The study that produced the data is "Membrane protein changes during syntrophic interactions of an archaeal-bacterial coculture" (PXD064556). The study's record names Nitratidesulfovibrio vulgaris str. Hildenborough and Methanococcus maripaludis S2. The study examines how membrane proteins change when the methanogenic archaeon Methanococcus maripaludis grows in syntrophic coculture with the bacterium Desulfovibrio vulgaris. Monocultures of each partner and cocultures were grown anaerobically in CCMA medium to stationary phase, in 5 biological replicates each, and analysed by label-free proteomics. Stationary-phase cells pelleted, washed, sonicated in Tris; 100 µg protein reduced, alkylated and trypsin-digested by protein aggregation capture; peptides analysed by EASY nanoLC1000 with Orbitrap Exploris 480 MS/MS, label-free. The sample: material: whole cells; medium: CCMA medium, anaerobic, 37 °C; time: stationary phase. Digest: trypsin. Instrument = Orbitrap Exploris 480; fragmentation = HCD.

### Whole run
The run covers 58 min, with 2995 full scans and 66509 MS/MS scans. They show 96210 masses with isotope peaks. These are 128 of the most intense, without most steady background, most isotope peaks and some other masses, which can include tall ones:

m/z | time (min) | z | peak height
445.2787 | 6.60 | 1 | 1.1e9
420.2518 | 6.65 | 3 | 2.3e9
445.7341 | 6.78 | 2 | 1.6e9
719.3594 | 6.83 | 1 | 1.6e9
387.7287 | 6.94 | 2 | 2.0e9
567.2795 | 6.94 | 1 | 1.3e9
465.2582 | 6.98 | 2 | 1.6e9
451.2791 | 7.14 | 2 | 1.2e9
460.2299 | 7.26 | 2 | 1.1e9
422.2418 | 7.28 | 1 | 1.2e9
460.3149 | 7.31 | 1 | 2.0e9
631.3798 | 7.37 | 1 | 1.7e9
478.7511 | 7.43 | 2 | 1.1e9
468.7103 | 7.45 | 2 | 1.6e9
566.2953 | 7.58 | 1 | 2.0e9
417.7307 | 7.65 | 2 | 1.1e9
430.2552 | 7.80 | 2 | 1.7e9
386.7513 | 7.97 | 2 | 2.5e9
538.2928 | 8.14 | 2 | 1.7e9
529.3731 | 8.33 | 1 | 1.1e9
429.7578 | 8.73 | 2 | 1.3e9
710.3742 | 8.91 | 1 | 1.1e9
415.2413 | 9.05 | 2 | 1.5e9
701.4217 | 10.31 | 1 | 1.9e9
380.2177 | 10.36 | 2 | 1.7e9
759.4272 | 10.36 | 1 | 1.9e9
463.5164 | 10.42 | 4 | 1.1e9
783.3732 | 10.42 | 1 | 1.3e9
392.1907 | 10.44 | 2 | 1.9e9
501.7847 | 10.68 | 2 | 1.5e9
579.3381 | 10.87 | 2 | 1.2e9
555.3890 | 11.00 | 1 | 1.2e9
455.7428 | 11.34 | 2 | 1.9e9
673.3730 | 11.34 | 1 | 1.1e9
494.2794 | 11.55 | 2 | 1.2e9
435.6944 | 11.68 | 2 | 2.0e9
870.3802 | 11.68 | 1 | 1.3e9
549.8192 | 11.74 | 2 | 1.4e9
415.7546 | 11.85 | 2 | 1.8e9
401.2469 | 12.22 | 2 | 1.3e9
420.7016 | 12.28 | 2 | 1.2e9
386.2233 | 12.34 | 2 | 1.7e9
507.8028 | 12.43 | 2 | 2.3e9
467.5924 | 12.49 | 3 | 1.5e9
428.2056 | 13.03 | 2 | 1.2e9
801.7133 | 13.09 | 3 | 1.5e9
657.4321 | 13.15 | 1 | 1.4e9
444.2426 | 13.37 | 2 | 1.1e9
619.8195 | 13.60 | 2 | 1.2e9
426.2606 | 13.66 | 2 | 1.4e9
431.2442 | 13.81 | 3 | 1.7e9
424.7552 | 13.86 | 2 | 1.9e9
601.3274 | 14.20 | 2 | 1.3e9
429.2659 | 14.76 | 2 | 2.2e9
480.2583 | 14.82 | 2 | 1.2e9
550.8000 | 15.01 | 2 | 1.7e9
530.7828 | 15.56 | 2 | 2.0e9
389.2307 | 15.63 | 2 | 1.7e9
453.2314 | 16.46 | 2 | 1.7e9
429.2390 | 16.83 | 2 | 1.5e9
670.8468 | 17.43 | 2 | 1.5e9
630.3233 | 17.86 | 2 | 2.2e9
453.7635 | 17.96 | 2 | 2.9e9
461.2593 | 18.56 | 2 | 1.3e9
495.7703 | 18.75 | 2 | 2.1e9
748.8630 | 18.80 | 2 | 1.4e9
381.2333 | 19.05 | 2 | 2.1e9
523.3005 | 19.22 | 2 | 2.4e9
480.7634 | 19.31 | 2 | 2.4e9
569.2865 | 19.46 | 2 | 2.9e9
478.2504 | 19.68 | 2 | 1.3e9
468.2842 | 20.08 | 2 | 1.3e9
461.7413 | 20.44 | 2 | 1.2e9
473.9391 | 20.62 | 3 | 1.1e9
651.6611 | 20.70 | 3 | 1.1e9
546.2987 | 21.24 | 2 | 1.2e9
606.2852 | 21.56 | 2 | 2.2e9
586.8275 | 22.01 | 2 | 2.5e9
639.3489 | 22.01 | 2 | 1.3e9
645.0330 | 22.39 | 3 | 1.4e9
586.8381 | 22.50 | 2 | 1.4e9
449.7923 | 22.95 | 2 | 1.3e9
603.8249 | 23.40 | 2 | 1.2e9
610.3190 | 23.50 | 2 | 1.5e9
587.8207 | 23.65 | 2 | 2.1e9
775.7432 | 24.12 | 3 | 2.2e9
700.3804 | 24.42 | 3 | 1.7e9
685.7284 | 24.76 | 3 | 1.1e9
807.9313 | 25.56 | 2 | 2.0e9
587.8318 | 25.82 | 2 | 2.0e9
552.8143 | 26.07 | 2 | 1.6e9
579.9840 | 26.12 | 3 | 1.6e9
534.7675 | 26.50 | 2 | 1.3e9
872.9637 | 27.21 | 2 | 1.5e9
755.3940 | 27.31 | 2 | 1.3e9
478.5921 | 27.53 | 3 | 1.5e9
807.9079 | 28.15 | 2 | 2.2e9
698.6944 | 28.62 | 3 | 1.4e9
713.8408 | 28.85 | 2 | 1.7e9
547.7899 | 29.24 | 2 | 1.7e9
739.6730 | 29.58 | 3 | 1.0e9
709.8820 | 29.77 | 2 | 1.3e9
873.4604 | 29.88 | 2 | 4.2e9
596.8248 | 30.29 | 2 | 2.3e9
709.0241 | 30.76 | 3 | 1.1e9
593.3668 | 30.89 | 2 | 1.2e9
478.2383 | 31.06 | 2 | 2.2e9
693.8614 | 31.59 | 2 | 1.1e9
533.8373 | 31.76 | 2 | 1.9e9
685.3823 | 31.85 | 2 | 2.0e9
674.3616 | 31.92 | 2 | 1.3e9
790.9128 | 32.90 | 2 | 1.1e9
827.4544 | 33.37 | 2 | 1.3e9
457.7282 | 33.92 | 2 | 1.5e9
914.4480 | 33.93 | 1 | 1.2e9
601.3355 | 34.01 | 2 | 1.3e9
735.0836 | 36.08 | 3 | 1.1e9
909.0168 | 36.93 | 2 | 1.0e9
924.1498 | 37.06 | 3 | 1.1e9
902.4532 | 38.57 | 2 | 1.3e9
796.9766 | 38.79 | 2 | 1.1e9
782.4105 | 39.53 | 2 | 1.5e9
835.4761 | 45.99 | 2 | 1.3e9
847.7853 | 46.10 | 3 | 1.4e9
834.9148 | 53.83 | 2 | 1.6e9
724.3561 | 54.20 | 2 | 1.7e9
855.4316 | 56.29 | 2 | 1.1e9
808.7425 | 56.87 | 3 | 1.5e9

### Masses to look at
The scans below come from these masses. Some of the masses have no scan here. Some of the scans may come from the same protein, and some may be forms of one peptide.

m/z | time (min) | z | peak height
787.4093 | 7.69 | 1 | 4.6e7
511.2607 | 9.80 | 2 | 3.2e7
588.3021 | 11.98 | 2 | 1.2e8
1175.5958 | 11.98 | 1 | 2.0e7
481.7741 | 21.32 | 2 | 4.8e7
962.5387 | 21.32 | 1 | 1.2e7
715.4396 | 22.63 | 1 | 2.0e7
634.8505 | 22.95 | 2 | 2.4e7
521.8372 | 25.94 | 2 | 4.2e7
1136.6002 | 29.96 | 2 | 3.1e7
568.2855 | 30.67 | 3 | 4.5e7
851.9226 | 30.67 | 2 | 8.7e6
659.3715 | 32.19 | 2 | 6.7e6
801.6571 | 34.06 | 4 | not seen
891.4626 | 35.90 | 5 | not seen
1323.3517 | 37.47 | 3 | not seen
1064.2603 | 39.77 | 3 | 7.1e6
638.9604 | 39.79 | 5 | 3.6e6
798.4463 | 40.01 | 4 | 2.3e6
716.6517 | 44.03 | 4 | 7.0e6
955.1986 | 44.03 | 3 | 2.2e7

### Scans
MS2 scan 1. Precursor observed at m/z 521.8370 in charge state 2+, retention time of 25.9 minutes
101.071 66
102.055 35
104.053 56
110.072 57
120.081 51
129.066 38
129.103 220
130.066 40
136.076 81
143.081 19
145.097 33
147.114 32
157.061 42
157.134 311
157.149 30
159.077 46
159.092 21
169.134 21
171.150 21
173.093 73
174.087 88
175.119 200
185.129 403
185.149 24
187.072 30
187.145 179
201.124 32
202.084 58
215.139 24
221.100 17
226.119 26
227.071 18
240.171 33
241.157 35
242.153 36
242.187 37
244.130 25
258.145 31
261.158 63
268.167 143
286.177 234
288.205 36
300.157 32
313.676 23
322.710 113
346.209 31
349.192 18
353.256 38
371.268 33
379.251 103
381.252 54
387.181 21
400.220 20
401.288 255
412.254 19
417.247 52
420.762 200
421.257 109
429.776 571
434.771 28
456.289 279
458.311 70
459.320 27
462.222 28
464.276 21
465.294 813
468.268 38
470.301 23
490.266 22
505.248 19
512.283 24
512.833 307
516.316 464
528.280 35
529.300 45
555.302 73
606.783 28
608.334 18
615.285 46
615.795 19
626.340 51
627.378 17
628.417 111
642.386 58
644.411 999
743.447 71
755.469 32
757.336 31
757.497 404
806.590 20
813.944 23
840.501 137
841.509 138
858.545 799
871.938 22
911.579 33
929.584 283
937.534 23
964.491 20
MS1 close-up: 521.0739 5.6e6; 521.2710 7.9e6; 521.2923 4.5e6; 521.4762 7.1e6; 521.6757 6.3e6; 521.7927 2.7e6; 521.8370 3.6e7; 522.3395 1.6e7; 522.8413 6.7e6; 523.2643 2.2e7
Matches:
1) IATIKDLIR - high
From: Riboflavin biosynthesis protein RibBA (ribAB, Q72CT4, Nitratidesulfovibrio vulgaris)
Labelled peaks:
145.10  internal AT-CO
157.13  a2
173.09  internal AT
175.12  y1
185.13  b2
187.15  internal TI-CO
215.14  internal TI
242.19  internal IK
244.13  internal KD
268.17  b3-H2O
286.18  b3
288.21  y2
322.71  y5 2+
379.25  y6 2+
381.25  b4-H2O
401.29  y3
429.78  y7 2+
456.29  y8-H2O 2+
465.29  y8 2+
470.30  internal IKDL
512.83  precursor-H2O 2+
516.32  y4
642.39  b6
644.41  y5
755.47  b7
757.50  y6
841.51  y7-NH3
858.55  y7
911.58  y8-H2O
929.58  y8

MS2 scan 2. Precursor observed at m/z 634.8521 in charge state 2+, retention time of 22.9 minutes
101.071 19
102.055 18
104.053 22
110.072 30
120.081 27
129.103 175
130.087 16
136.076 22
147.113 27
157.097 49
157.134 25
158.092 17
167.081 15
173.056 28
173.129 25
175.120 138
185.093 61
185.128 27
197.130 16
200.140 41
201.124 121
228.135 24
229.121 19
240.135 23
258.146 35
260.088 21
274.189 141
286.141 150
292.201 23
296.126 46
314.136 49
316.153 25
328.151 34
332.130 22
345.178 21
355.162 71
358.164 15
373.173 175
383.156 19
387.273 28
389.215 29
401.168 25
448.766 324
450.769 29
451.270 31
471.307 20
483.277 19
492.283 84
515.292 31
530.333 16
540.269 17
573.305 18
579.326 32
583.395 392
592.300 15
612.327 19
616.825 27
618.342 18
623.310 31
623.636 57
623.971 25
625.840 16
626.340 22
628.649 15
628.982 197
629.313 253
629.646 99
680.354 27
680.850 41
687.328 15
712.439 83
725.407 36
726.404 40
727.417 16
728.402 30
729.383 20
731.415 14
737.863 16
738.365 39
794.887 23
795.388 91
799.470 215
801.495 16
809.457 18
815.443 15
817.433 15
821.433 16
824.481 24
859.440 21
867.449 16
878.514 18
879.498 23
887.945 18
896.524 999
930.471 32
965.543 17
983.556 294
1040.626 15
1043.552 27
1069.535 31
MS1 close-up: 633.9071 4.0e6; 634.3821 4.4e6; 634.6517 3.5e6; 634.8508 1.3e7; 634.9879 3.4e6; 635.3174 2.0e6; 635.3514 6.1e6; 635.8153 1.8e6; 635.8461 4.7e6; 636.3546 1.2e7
Matches:
1) GDISPSEPVLVR - high
From: Riboflavin biosynthesis protein RibBA (ribAB, Q72CT4, Nitratidesulfovibrio vulgaris)
Labelled peaks:
102.06  E immonium
157.10  internal SP-CO
158.09  y1-NH3
167.08  internal SP-H2O
173.06  b2
173.13  internal IS-CO
175.12  y1
185.09  internal SP
197.13  internal PV
201.12  internal IS
229.12  internal DI
258.15  a3
274.19  y2
286.14  b3
296.13  internal PSE-H2O
314.14  internal PSE
316.15  internal DIS
345.18  a4
355.16  b4-H2O
373.17  b4
387.27  y3
401.17  internal SPSE
448.77  y8 2+
483.28  y9-H2O 2+
492.28  y9 2+
583.40  y5
625.84  precursor-H2O 2+
626.34  precursor-NH3 2+
712.44  y6
799.47  y7
878.51  y8-H2O
879.50  y8-NH3
896.52  y8
965.54  y9-H2O
983.56  y9
Likely co-fragmented peptide: MEALVLVGHGSR (2+), giving b3 332.13, y6 612.33, y7 725.41, y8 824.48

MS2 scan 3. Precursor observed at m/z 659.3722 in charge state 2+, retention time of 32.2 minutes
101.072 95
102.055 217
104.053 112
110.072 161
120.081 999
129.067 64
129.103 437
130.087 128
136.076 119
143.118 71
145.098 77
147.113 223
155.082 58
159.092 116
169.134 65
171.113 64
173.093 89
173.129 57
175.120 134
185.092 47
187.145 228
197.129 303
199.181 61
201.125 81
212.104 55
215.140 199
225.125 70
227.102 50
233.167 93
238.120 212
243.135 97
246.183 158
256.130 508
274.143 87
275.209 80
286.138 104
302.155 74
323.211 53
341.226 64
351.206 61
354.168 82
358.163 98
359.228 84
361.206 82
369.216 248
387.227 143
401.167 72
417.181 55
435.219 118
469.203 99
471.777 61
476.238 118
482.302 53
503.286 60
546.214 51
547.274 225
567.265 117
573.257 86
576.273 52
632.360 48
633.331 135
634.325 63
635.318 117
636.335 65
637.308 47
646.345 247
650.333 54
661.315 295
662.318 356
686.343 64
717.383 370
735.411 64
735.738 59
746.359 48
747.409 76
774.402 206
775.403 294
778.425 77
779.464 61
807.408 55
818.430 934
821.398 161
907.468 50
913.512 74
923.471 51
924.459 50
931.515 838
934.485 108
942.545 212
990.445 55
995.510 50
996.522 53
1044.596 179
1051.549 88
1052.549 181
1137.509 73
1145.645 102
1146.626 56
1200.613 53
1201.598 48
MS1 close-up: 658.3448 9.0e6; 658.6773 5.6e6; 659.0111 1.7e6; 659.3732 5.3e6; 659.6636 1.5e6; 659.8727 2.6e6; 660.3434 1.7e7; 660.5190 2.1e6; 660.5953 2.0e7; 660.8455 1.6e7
Matches:
1) ATTILTAVADDVK - high
From: Riboflavin biosynthesis protein RibBA (ribAB, Q72CT4, Nitratidesulfovibrio vulgaris)
Labelled peaks:
129.10  y1-H2O
130.09  y1-NH3
145.10  a2
147.11  y1
155.08  b2-H2O
173.09  b2
246.18  y2
256.13  b3-H2O
274.14  b3
359.23  a4
361.21  y3
369.22  b4-H2O
387.23  b4
401.17  internal VADD
476.24  y4
482.30  b5-H2O
547.27  y5
646.35  y6
717.38  y7
818.43  y8
913.51  y9-H2O
931.52  y9
1044.60  y10
1145.65  y11
Likely co-fragmented peptide: RFMPELFGSEFDQIKK (3+), giving y2 275.21, b3 435.22, b5 661.32, b6 774.40, y9 1051.55

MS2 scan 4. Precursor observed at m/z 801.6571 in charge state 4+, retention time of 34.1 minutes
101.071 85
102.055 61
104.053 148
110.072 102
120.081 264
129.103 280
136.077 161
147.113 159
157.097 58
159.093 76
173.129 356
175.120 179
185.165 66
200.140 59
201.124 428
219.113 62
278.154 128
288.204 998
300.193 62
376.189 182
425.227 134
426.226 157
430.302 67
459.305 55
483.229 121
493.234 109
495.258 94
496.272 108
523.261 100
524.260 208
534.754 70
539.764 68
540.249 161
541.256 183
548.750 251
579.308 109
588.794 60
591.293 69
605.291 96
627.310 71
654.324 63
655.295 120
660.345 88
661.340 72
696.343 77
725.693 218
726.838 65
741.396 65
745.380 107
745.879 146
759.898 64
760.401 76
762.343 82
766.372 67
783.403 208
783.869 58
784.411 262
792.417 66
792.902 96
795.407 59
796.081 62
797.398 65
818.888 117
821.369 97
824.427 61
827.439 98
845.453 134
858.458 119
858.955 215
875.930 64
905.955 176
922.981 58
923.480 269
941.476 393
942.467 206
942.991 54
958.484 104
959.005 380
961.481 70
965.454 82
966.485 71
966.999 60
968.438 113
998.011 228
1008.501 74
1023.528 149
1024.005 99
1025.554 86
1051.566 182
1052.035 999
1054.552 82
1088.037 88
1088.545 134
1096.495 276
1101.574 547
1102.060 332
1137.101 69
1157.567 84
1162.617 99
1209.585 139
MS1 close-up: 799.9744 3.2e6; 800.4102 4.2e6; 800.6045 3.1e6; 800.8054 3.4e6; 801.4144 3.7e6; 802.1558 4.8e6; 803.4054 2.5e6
Matches:
1) MPTRYGDFQIIAYENELHDETHIALVK - fairly high
From: Riboflavin biosynthesis protein RibBA (ribAB, Q72CT4, Nitratidesulfovibrio vulgaris)
Labelled peaks:
101.07  Q immonium
102.06  E immonium
104.05  M immonium
110.07  H immonium
120.08  F immonium
129.10  y1-H2O
136.08  Y immonium
147.11  y1
430.30  y4
548.75  b9 2+
605.29  b10 2+
759.90  y13 2+
760.40  y13 2+ 13C
797.40  precursor-NH3 4+
821.37  b7
824.43  y14 2+
905.96  y15 2+
941.48  y16 2+
968.44  b8
998.01  y17 2+
1025.55  y9
1054.55  y18 2+
1096.50  b9
1162.62  y10
1209.59  b10

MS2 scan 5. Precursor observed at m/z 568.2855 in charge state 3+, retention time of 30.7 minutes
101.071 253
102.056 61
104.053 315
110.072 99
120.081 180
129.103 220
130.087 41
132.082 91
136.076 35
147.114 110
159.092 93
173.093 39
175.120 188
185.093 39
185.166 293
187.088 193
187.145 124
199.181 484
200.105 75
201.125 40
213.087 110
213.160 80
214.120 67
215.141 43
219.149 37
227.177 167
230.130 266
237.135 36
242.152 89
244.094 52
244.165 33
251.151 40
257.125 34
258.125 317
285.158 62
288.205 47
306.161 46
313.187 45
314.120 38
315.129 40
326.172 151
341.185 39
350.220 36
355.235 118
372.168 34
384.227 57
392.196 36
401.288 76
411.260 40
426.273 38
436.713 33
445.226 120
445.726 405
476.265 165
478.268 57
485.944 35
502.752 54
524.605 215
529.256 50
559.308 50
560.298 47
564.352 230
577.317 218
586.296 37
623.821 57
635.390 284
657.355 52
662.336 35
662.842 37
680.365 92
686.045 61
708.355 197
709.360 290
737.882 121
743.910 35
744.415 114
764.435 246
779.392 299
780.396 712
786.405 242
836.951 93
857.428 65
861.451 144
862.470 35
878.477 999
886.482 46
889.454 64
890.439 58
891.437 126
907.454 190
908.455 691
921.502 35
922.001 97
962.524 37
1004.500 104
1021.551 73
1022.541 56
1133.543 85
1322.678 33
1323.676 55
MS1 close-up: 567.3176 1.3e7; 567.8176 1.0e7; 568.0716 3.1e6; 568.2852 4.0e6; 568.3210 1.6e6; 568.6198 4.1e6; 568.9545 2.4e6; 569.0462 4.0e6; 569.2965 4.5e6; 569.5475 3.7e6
Matches:
1) MPDLIEFAEKHNMK - fairly high
From: Riboflavin biosynthesis protein RibBA (ribAB, Q72CT4, Nitratidesulfovibrio vulgaris)
Labelled peaks:
102.06  E immonium
104.05  M immonium
110.07  H immonium
120.08  F immonium
129.10  y1-H2O
130.09  y1-NH3
147.11  y1
392.20  y3
502.75  y8 2+
524.61  y13 3+
529.26  y4
623.82  y10 2+
657.36  y5
680.37  y11 2+
737.88  y12 2+
786.41  y6
857.43  y7
1004.50  y8
1133.54  y9

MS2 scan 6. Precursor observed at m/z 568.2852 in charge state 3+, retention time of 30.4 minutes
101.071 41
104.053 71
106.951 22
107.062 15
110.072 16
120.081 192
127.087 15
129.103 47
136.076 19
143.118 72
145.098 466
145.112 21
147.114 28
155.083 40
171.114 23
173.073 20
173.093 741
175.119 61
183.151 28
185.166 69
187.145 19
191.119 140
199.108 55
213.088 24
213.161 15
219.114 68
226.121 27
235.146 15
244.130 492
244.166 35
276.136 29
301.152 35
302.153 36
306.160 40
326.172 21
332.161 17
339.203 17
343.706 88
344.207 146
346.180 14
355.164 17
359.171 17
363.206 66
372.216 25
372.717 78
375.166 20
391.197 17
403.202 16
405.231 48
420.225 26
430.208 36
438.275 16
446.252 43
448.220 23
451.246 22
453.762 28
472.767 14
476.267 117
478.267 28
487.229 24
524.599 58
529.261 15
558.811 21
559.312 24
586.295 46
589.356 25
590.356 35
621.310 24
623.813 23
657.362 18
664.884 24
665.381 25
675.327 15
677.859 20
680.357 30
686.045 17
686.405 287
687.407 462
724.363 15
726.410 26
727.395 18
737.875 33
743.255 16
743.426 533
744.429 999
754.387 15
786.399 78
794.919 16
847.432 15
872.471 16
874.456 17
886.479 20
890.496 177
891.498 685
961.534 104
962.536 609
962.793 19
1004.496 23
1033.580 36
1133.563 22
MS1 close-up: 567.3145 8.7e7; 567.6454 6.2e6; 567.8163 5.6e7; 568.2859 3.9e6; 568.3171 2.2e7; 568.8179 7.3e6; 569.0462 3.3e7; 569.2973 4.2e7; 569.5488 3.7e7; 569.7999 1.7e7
Same precursor as scan 5 and at about the same time. Shared peaks include that scan's y4, y5, y6, y8, y9, y10 2+, y11 2+ and y12 2+.
Matches:
1) MPDLIEFAEKHNMK - fairly high
From: Riboflavin biosynthesis protein RibBA (ribAB, Q72CT4, Nitratidesulfovibrio vulgaris)
Labelled peaks:
104.05  M immonium
110.07  H immonium
120.08  F immonium
129.10  y1-H2O
147.11  y1
375.17  y3-NH3
529.26  y4
623.81  y10 2+
657.36  y5
680.36  y11 2+
737.88  y12 2+
786.40  y6
1004.50  y8
1133.56  y9
Likely co-fragmented peptide: TAAFGPIAVMR (2+), giving b2 173.09, y1 175.12, b3 244.13, y2 306.16, y3 405.23, b5 448.22, y4 476.27, y5 589.36, y6 686.41, y7 743.43, y8 890.50, y9 961.53

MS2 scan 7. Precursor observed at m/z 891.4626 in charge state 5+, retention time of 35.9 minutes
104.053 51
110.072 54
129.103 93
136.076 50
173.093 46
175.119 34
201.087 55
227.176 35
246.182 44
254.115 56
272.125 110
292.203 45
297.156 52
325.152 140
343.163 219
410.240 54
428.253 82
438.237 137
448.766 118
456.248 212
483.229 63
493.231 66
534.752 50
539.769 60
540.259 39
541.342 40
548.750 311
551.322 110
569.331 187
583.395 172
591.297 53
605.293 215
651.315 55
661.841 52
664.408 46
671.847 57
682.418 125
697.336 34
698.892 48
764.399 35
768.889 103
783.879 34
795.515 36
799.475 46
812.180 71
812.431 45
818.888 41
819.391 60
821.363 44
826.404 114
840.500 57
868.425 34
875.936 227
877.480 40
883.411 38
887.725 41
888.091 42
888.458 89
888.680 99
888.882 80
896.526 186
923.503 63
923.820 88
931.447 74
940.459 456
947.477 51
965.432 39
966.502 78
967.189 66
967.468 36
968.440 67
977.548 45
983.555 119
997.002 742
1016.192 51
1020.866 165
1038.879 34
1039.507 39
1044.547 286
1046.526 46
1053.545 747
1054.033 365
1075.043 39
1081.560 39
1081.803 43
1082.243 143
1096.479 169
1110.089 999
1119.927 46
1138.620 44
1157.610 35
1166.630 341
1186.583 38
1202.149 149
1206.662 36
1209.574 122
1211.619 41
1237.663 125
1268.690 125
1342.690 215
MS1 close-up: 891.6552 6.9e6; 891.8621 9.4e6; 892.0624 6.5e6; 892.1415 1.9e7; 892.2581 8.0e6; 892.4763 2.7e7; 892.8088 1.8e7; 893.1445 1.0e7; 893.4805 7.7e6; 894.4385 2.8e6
Compared with scan 4, the neutral mass is about 1249.68 Da heavier. The peaks in common include scan 4's b7, b8, b9, b9 2+, b10 and b10 2+.
Matches:
1) MPTRYGDFQIIAYENELHDETHIALVKGDISPSEPVLVR - fairly high
From: Riboflavin biosynthesis protein RibBA (ribAB, Q72CT4, Nitratidesulfovibrio vulgaris)
Labelled peaks:
104.05  M immonium
110.07  H immonium
136.08  Y immonium
175.12  y1
292.20  y5 2+
448.77  y8 2+
548.75  b9 2+
583.40  y5
605.29  b10 2+
661.84  b11 2+
698.89  y13 2+
799.48  y7
821.36  b7
840.50  y16 2+
887.73  b22 3+
896.53  y8
923.50  y25 3+
966.50  y26 3+
968.44  b8
983.56  y9
1020.87  y27 3+
1044.55  y28 3+
1082.24  y29 3+
1096.48  b9
1119.93  y30 3+
1186.58  b31 3+
1206.66  y22 2+
1209.57  b10
1211.62  y32 3+
1268.69  y12
Likely co-fragmented peptide: EAAAILLIEVDGHPAQVEDDAATVVK (3+), giving b2 201.09, y2 246.18, b3 272.13, b4 343.16, b5 456.25, b6 569.33, b7 682.42, y9 947.48, y13 1342.69

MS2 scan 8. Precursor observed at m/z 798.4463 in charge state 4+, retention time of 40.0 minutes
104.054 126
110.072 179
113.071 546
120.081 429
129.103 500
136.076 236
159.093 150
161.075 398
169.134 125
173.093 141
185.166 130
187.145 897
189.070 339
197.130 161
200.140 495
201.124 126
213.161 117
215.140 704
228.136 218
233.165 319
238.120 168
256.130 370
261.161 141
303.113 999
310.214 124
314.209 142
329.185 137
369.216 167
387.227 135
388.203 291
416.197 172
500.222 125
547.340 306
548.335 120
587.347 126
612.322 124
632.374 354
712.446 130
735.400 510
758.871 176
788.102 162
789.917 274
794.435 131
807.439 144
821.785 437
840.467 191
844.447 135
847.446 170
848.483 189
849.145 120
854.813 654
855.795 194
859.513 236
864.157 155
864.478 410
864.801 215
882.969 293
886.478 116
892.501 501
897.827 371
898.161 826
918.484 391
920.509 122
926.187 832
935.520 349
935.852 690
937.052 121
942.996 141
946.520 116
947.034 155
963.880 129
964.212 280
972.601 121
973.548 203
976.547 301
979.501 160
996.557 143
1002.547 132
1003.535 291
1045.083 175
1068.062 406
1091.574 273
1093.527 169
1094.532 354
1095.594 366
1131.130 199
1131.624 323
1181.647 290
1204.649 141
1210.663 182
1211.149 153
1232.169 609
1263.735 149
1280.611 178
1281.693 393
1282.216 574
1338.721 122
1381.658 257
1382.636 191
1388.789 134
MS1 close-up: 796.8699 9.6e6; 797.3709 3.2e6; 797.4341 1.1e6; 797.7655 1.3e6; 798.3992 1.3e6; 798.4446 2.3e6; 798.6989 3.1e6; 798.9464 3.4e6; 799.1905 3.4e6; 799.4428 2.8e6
Matches:
1) ATTILTAVADDVKAEDIVTPGHIFPLRAQK - fairly high
From: Riboflavin biosynthesis protein RibBA (ribAB, Q72CT4, Nitratidesulfovibrio vulgaris)
Labelled peaks:
110.07  H immonium
120.08  F immonium
129.10  y1-H2O
173.09  b2
256.13  b3-H2O
329.19  y3-NH3
369.22  b4-H2O
387.23  b4
632.37  y11 2+
712.45  y6
807.44  y22 3+
840.47  y23 3+
859.51  y7
897.83  y25 3+
898.16  y25 3+ 13C
935.52  y26 3+
935.85  y26 3+ 13C
946.52  y17 2+
972.60  y8
1210.66  y22 2+
1263.74  y11
1281.69  b13-H2O

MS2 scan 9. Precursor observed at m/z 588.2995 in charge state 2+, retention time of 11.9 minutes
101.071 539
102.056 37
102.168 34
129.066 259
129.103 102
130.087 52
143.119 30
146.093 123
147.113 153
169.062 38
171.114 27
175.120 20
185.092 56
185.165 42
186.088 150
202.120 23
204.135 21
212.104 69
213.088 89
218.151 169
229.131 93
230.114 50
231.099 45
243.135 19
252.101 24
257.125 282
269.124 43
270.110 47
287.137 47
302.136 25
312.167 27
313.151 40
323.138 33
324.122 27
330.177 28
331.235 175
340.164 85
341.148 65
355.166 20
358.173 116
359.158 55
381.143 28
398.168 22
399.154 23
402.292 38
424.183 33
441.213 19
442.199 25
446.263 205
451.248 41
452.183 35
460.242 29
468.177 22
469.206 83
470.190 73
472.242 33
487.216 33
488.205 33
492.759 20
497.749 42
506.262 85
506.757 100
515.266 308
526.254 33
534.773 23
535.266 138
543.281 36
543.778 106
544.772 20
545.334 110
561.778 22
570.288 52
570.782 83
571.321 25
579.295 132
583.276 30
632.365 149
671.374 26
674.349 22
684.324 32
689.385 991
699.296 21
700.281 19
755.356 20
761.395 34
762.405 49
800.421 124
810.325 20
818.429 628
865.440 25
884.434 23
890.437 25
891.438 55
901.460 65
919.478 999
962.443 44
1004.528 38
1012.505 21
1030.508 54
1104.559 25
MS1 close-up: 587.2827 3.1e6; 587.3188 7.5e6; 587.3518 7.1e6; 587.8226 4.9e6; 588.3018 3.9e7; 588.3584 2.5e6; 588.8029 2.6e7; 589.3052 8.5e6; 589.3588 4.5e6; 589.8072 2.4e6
Matches:
1) AGQTEGSVDLAK - high
From: Riboflavin biosynthesis protein RibBA (ribAB, Q72CT4, Nitratidesulfovibrio vulgaris)
Labelled peaks:
101.07  a2
102.06  E immonium
129.07  b2
129.10  y1-H2O
130.09  y1-NH3
147.11  y1
186.09  internal GQ
202.12  internal QT-CO
212.10  internal QT-H2O
213.09  internal TE-H2O
218.15  y2
229.13  a3
230.11  internal QT
231.10  internal TE
257.13  b3
269.12  internal GQT-H2O
287.14  internal GQT
302.14  internal SVD
330.18  a4
331.24  y3
340.16  b4-H2O
341.15  b4-NH3
358.17  b4
359.16  internal QTE
446.26  y4
460.24  y9 2+
469.21  b5-H2O
470.19  b5-NH3
487.22  b5
515.27  y10-H2O 2+
543.78  y11-H2O 2+
545.33  y5
579.30  precursor-H2O 2+
632.37  y6
671.37  y7-H2O
689.39  y7
800.42  y8-H2O
818.43  y8
901.46  y9-H2O
919.48  y9
1030.51  y10-NH3
1104.56  y11

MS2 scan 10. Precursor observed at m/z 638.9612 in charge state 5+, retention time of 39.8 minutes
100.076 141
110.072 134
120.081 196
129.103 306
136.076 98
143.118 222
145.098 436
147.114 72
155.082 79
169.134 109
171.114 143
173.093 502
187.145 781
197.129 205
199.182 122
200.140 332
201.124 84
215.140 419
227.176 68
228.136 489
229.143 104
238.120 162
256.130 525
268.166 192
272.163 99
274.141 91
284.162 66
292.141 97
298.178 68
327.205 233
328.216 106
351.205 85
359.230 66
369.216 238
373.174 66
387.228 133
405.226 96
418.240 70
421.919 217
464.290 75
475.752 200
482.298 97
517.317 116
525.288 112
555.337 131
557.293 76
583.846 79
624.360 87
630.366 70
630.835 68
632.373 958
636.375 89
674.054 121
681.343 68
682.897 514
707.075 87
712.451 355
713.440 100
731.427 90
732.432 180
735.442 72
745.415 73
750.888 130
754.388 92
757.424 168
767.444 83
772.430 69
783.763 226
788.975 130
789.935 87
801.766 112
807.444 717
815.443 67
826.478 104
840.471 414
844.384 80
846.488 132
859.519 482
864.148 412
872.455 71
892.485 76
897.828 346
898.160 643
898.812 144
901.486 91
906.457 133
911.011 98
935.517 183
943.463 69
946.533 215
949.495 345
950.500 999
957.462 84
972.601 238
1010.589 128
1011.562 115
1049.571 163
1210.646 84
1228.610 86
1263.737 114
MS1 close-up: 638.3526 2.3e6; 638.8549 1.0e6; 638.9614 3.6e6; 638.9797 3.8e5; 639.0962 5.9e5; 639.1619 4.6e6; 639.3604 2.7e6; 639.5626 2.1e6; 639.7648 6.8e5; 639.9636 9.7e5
Same neutral mass as scan 8, at another charge and at about the same time. Recurring here: that scan's y11, y11 2+, y17 2+, y22 2+, y22 3+, y23 3+, y25 3+ and y26 3+.
Matches:
1) ATTILTAVADDVKAEDIVTPGHIFPLRAQK - high
From: Riboflavin biosynthesis protein RibBA (ribAB, Q72CT4, Nitratidesulfovibrio vulgaris)
Labelled peaks:
110.07  H immonium
120.08  F immonium
129.10  y1-H2O
143.12  internal AV-CO
145.10  a2
147.11  y1
155.08  b2-H2O
171.11  internal AV
173.09  b2
187.15  internal TI-CO
197.13  internal TI-H2O
199.18  internal IL-CO
200.14  internal KA
201.12  internal VT
215.14  internal TI
227.18  internal IL
256.13  b3-H2O
272.16  internal TAV
274.14  b3
292.14  internal PGH
298.18  internal VTP
359.23  a4
369.22  b4-H2O
387.23  b4
405.23  internal PGHI
421.92  y11 3+
482.30  b5-H2O
555.34  y9 2+
583.85  y10 2+
632.37  y11 2+
674.05  y18 3+
682.90  y12 2+
707.08  y19 3+
712.45  y6
732.43  y13 2+
745.42  y20 3+
783.76  y21 3+
788.98  y14 2+
807.44  y22 3+
840.47  y23 3+
846.49  y15 2+
859.52  y7
864.15  y24 3+
897.83  y25 3+
898.16  y25 3+ 13C
911.01  y16 2+
935.52  y26 3+
946.53  y17 2+
972.60  y8
1010.59  y18 2+
1210.65  y22 2+
1263.74  y11

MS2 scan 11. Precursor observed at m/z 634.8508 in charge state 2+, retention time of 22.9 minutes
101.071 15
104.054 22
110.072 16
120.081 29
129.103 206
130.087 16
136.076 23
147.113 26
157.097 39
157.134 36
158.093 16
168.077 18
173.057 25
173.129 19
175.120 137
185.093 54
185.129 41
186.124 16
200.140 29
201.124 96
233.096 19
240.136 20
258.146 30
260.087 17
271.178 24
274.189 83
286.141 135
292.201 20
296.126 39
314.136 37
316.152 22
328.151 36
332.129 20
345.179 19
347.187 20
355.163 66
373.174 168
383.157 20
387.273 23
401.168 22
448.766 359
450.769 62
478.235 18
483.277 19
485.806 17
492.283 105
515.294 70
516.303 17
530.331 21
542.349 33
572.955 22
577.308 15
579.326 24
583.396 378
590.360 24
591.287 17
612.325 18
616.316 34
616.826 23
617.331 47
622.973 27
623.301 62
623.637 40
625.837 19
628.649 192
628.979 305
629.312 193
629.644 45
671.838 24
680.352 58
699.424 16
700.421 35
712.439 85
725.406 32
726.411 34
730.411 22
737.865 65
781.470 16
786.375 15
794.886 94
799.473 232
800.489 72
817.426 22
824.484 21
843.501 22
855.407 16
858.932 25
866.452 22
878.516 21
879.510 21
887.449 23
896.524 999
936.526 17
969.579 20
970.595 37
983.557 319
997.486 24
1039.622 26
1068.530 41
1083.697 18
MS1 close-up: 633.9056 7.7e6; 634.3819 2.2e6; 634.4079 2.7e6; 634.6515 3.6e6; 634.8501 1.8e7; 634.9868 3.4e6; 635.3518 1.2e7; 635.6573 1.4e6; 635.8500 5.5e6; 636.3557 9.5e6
Same precursor as scan 2 and at about the same time. Recurring here: that scan's y3, y5, y6, y7, y8, y8 2+, y9 and y9 2+.
Matches:
1) GDISPSEPVLVR - high
From: Riboflavin biosynthesis protein RibBA (ribAB, Q72CT4, Nitratidesulfovibrio vulgaris)
Labelled peaks:
157.10  internal SP-CO
158.09  y1-NH3
173.06  b2
173.13  internal IS-CO
175.12  y1
185.09  internal SP
201.12  internal IS
258.15  a3
274.19  y2
286.14  b3
296.13  internal PSE-H2O
314.14  internal PSE
316.15  internal DIS
345.18  a4
355.16  b4-H2O
373.17  b4
387.27  y3
401.17  internal SPSE
448.77  y8 2+
483.28  y9-H2O 2+
492.28  y9 2+
583.40  y5
712.44  y6
799.47  y7
878.52  y8-H2O
896.52  y8
983.56  y9
Likely co-fragmented peptide: AKAMAAFVMAEK (2+), giving y1 147.11, b2 200.14, b3 271.18, y4 478.24, y5 577.31, y8 866.45, y9 997.49, y10 1068.53

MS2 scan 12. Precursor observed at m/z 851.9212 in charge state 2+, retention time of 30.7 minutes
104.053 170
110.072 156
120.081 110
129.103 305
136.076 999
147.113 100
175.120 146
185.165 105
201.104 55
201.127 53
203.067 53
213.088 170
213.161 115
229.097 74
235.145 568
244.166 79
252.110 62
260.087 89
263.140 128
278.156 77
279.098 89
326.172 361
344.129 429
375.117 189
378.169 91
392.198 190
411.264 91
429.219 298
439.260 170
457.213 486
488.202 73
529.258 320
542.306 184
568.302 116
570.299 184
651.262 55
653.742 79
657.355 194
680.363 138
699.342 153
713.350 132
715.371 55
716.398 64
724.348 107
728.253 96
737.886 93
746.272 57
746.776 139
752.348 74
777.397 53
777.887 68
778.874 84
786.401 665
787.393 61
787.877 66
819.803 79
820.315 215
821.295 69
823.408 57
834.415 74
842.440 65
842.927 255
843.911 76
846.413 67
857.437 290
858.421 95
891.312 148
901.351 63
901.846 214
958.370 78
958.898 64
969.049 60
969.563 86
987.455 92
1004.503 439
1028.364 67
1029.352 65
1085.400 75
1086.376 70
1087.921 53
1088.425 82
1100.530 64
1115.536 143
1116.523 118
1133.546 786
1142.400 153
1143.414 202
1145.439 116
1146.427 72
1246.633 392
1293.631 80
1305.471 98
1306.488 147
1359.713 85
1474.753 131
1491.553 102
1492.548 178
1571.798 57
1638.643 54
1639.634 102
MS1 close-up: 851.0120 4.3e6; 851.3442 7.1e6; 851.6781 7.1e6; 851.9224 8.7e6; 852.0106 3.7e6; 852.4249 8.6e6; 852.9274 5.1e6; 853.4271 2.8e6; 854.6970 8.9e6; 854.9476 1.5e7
The same neutral mass as scan 6, at another charge and at about the same time. Recurring here: scan 6's y1, y4, y5, y6, y8, y9 and y11 2+.
Matches:
1) MPDLIEFAEKHNMK - high
From: Riboflavin biosynthesis protein RibBA (ribAB, Q72CT4, Nitratidesulfovibrio vulgaris)
Labelled peaks:
104.05  M immonium
110.07  H immonium
120.08  F immonium
129.10  y1-H2O
147.11  y1
201.10  a2
213.09  internal PD
252.11  internal HN
278.16  y2
326.17  internal PDL
344.13  b3
392.20  y3
429.22  y7 2+
439.26  internal PDLI
457.21  b4
529.26  y4
542.31  a5
568.30  internal PDLIE
570.30  b5
657.36  y5
680.36  y11 2+
699.34  b6
713.35  b12 2+
715.37  internal PDLIEF
777.40  y13-H2O 2+
777.89  y13-NH3 2+
778.87  b13 2+
786.40  y6
842.93  precursor-H2O 2+
846.41  b7
857.44  y7
1004.50  y8
1115.54  y9-H2O
1116.52  y9-NH3
1133.55  y9
1246.63  y10
1293.63  b11-H2O
1359.71  y11
1474.75  y12
1571.80  y13

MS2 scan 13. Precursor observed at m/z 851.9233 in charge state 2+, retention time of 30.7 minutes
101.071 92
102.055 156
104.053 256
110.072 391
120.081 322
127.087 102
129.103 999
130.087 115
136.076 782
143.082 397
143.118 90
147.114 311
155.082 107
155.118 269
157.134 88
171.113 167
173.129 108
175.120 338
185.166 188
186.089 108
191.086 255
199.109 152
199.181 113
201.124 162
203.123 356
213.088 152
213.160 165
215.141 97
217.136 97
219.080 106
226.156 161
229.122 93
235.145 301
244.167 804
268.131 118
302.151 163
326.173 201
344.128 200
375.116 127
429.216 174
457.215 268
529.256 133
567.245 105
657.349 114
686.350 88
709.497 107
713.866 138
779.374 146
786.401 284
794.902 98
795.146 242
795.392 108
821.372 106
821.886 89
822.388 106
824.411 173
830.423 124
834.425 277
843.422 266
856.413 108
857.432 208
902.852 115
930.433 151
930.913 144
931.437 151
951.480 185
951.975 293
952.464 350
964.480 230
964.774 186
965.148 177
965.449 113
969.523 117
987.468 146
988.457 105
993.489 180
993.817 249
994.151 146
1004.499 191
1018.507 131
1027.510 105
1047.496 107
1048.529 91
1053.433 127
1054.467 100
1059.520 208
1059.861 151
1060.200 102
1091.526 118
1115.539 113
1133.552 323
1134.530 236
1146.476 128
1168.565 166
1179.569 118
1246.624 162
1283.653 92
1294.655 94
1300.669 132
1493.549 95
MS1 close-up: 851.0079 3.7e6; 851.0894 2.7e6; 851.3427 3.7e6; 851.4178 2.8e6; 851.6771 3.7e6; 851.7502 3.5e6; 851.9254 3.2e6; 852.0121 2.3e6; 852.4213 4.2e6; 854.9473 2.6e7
The same neutral mass as scan 6, at another charge and at about the same time. Shared peaks include that scan's y1, y4, y5, y6, y8 and y9.
Matches:
1) MPDLIEFAEKHNMK - high
From: Riboflavin biosynthesis protein RibBA (ribAB, Q72CT4, Nitratidesulfovibrio vulgaris)
Labelled peaks:
102.06  E immonium
104.05  M immonium
110.07  H immonium
120.08  F immonium
129.10  y1-H2O
130.09  y1-NH3
147.11  y1
344.13  b3
429.22  y7 2+
457.22  b4
529.26  y4
657.35  y5
786.40  y6
857.43  y7
987.47  y8-NH3
1004.50  y8
1115.54  y9-H2O
1133.55  y9
1246.62  y10

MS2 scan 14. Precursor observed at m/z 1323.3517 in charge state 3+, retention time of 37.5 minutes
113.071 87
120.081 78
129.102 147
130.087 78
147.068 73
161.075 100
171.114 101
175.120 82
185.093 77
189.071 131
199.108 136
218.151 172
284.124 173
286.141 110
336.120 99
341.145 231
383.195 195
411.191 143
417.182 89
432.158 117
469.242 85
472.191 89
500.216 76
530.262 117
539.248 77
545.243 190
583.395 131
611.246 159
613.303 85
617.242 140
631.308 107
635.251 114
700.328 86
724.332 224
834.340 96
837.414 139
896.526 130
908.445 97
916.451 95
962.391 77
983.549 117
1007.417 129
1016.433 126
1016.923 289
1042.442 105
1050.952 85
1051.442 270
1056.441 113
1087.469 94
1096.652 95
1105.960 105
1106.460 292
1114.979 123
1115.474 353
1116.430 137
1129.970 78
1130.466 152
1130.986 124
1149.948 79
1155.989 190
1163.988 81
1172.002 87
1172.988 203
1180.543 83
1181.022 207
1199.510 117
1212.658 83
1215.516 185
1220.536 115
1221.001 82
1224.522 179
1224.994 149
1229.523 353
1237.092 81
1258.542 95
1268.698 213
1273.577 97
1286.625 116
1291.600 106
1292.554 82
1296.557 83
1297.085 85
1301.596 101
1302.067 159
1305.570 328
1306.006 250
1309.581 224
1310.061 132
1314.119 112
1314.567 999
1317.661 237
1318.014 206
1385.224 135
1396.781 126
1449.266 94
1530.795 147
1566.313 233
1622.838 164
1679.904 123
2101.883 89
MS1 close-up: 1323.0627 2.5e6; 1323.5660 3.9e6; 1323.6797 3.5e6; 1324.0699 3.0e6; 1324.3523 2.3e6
Compared with scan 7, this peptide measures about 485.24 Da lighter. The peaks in common include scan 7's y1, y5, y8, y9 and y12. Moved by the same mass: scan 7's b7 to 336.12 (b3 here), b9 to 611.25 (b5 here), b10 to 724.33 (b6 here).
Matches:
1) YGDFQIIAYENELHDETHIALVKGDISPSEPVLVR - fairly high
From: Riboflavin biosynthesis protein RibBA (ribAB, Q72CT4, Nitratidesulfovibrio vulgaris)
Labelled peaks:
120.08  F immonium
175.12  y1
336.12  b3
583.40  y5
611.25  b5
724.33  b6
837.41  b7
896.53  y8
908.45  b8
983.55  y9
1096.65  y10
1180.54  b20 2+
1237.09  b21 2+
1268.70  y12
1286.63  b22 2+
1317.66  precursor-NH3 3+
1396.78  y13
1449.27  y26 2+
1530.80  y27 2+
1566.31  y28 2+
1622.84  y29 2+

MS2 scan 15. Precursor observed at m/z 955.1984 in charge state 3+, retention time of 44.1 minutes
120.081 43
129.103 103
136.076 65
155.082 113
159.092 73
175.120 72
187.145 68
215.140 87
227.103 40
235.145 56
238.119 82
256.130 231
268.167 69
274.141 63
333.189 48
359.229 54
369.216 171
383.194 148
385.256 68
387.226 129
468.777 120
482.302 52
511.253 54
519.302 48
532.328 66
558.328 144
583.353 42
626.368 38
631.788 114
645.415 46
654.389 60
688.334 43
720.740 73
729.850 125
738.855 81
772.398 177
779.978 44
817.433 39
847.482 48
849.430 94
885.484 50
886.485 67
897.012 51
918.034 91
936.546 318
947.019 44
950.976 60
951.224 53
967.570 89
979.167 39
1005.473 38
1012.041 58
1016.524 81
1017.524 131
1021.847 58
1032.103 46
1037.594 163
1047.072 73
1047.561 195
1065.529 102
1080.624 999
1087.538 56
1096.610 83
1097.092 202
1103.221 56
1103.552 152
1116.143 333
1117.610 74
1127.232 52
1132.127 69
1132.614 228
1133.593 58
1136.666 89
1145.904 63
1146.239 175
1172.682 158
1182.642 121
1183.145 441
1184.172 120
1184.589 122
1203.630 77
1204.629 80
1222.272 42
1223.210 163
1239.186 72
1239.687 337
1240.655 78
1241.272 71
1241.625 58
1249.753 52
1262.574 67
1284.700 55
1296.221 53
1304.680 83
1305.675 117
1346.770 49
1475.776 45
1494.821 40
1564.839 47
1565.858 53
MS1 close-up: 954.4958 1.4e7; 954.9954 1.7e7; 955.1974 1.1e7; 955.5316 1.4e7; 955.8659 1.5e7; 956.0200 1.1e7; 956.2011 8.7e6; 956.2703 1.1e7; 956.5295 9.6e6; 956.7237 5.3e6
Compared with scan 8, the neutral mass is about 327.18 Da lighter. Shared peaks include that scan's b4. Moved by the same mass, divided by the ion's charge: that scan's y6 to 385.26 (y3 here), y7 to 532.33 (y4 here), y8 to 645.42 (y5 here), y11 to 936.55 (y8 here), y11 2+ to 468.78 (y8 2+ here).
Matches:
1) ATTILTAVADDVKAEDIVTPGHIFPLR - high
From: Riboflavin biosynthesis protein RibBA (ribAB, Q72CT4, Nitratidesulfovibrio vulgaris)
Labelled peaks:
120.08  F immonium
155.08  b2-H2O
175.12  y1
256.13  b3-H2O
274.14  b3
359.23  a4
369.22  b4-H2O
385.26  y3
387.23  b4
468.78  y8 2+
482.30  b5-H2O
519.30  y9 2+
532.33  y4
583.35  b6-H2O
645.42  y5
654.39  b7-H2O
936.55  y8
1037.59  y9
1047.07  y19 2+
1096.61  y20 2+
1132.13  y21 2+
1136.67  y10
1182.64  y22 2+
1239.19  y23 2+
1249.75  y11
1346.77  y12-H2O
1564.84  y14
Likely co-fragmented peptide: FTWGLTSVMLPAGVDGTR (2+), giving y3 333.19, y8 772.40, y9 885.48, y10 1016.52, b12 1304.68

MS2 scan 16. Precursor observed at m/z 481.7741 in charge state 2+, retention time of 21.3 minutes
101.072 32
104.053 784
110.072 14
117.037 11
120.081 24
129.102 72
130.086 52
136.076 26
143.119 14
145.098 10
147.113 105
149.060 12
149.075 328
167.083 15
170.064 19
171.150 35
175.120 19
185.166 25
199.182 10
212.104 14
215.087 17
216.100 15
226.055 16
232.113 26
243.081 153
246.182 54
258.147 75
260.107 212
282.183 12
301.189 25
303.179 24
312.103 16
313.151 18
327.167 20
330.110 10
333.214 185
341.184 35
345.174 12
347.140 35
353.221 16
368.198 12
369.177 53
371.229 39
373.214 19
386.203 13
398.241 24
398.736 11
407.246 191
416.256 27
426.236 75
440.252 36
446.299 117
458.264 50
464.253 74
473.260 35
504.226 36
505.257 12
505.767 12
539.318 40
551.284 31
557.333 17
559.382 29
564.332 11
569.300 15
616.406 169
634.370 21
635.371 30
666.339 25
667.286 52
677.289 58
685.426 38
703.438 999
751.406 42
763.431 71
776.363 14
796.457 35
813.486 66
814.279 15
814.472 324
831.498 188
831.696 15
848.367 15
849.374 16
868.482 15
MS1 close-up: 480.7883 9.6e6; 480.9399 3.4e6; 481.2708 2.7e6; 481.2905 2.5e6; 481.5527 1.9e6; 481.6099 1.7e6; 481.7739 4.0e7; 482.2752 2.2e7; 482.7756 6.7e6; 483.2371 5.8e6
Matches:
1) MQSGLLSVK - high
From: Riboflavin biosynthesis protein RibBA (ribAB, Q72CT4, Nitratidesulfovibrio vulgaris)
Labelled peaks:
101.07  Q immonium
104.05  M immonium
129.10  y1-H2O
130.09  y1-NH3
147.11  y1
216.10  internal QS
232.11  a2
243.08  b2-NH3
246.18  y2
258.15  internal SGL
260.11  b2
330.11  b3-NH3
333.21  y3
347.14  b3
371.23  internal SGLL
386.20  internal QSGL
407.25  y8-H2O 2+
416.26  y8 2+
446.30  y4
473.26  precursor-NH3 2+
559.38  y5
616.41  y6
685.43  y7-H2O
703.44  y7
813.49  y8-H2O
814.47  y8-NH3
831.50  y8

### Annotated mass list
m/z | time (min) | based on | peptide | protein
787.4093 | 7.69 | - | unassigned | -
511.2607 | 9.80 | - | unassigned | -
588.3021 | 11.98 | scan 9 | AGQTEGSVDLAK | ribAB
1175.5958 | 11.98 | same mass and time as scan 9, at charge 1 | AGQTEGSVDLAK | ribAB
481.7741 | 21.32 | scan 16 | MQSGLLSVK | ribAB
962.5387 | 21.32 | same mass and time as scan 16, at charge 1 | MQSGLLSVK | ribAB
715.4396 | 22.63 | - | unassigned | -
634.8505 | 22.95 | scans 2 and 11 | GDISPSEPVLVR | ribAB
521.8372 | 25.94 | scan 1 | IATIKDLIR | ribAB
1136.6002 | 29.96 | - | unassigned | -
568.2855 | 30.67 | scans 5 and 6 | MPDLIEFAEKHNMK | ribAB
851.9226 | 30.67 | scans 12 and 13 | MPDLIEFAEKHNMK | ribAB
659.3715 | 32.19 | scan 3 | ATTILTAVADDVK | ribAB
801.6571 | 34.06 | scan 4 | MPTRYGDFQIIAYENELHDETHIALVK | ribAB
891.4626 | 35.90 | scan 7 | MPTRYGDFQIIAYENELHDETHIALVKGDISPSEPVLVR | ribAB
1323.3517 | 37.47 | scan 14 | YGDFQIIAYENELHDETHIALVKGDISPSEPVLVR | ribAB
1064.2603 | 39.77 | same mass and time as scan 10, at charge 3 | ATTILTAVADDVKAEDIVTPGHIFPLRAQK | ribAB
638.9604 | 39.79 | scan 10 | ATTILTAVADDVKAEDIVTPGHIFPLRAQK | ribAB
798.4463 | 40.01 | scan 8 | ATTILTAVADDVKAEDIVTPGHIFPLRAQK | ribAB
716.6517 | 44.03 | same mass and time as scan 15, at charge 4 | ATTILTAVADDVKAEDIVTPGHIFPLR | ribAB
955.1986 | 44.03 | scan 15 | ATTILTAVADDVKAEDIVTPGHIFPLR | ribAB

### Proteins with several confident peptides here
- Scans 1, 2, 3, 4, 5, 6, 7, 8, 9, 10, 11, 12, 13, 14, 15 and 16: 11 peptides of Riboflavin biosynthesis protein RibBA (ribAB, Q72CT4, Nitratidesulfovibrio vulgaris). These scans cover residues 105-134, 141-152, 175-197, 200-208 and 215-253 of its 409 residues.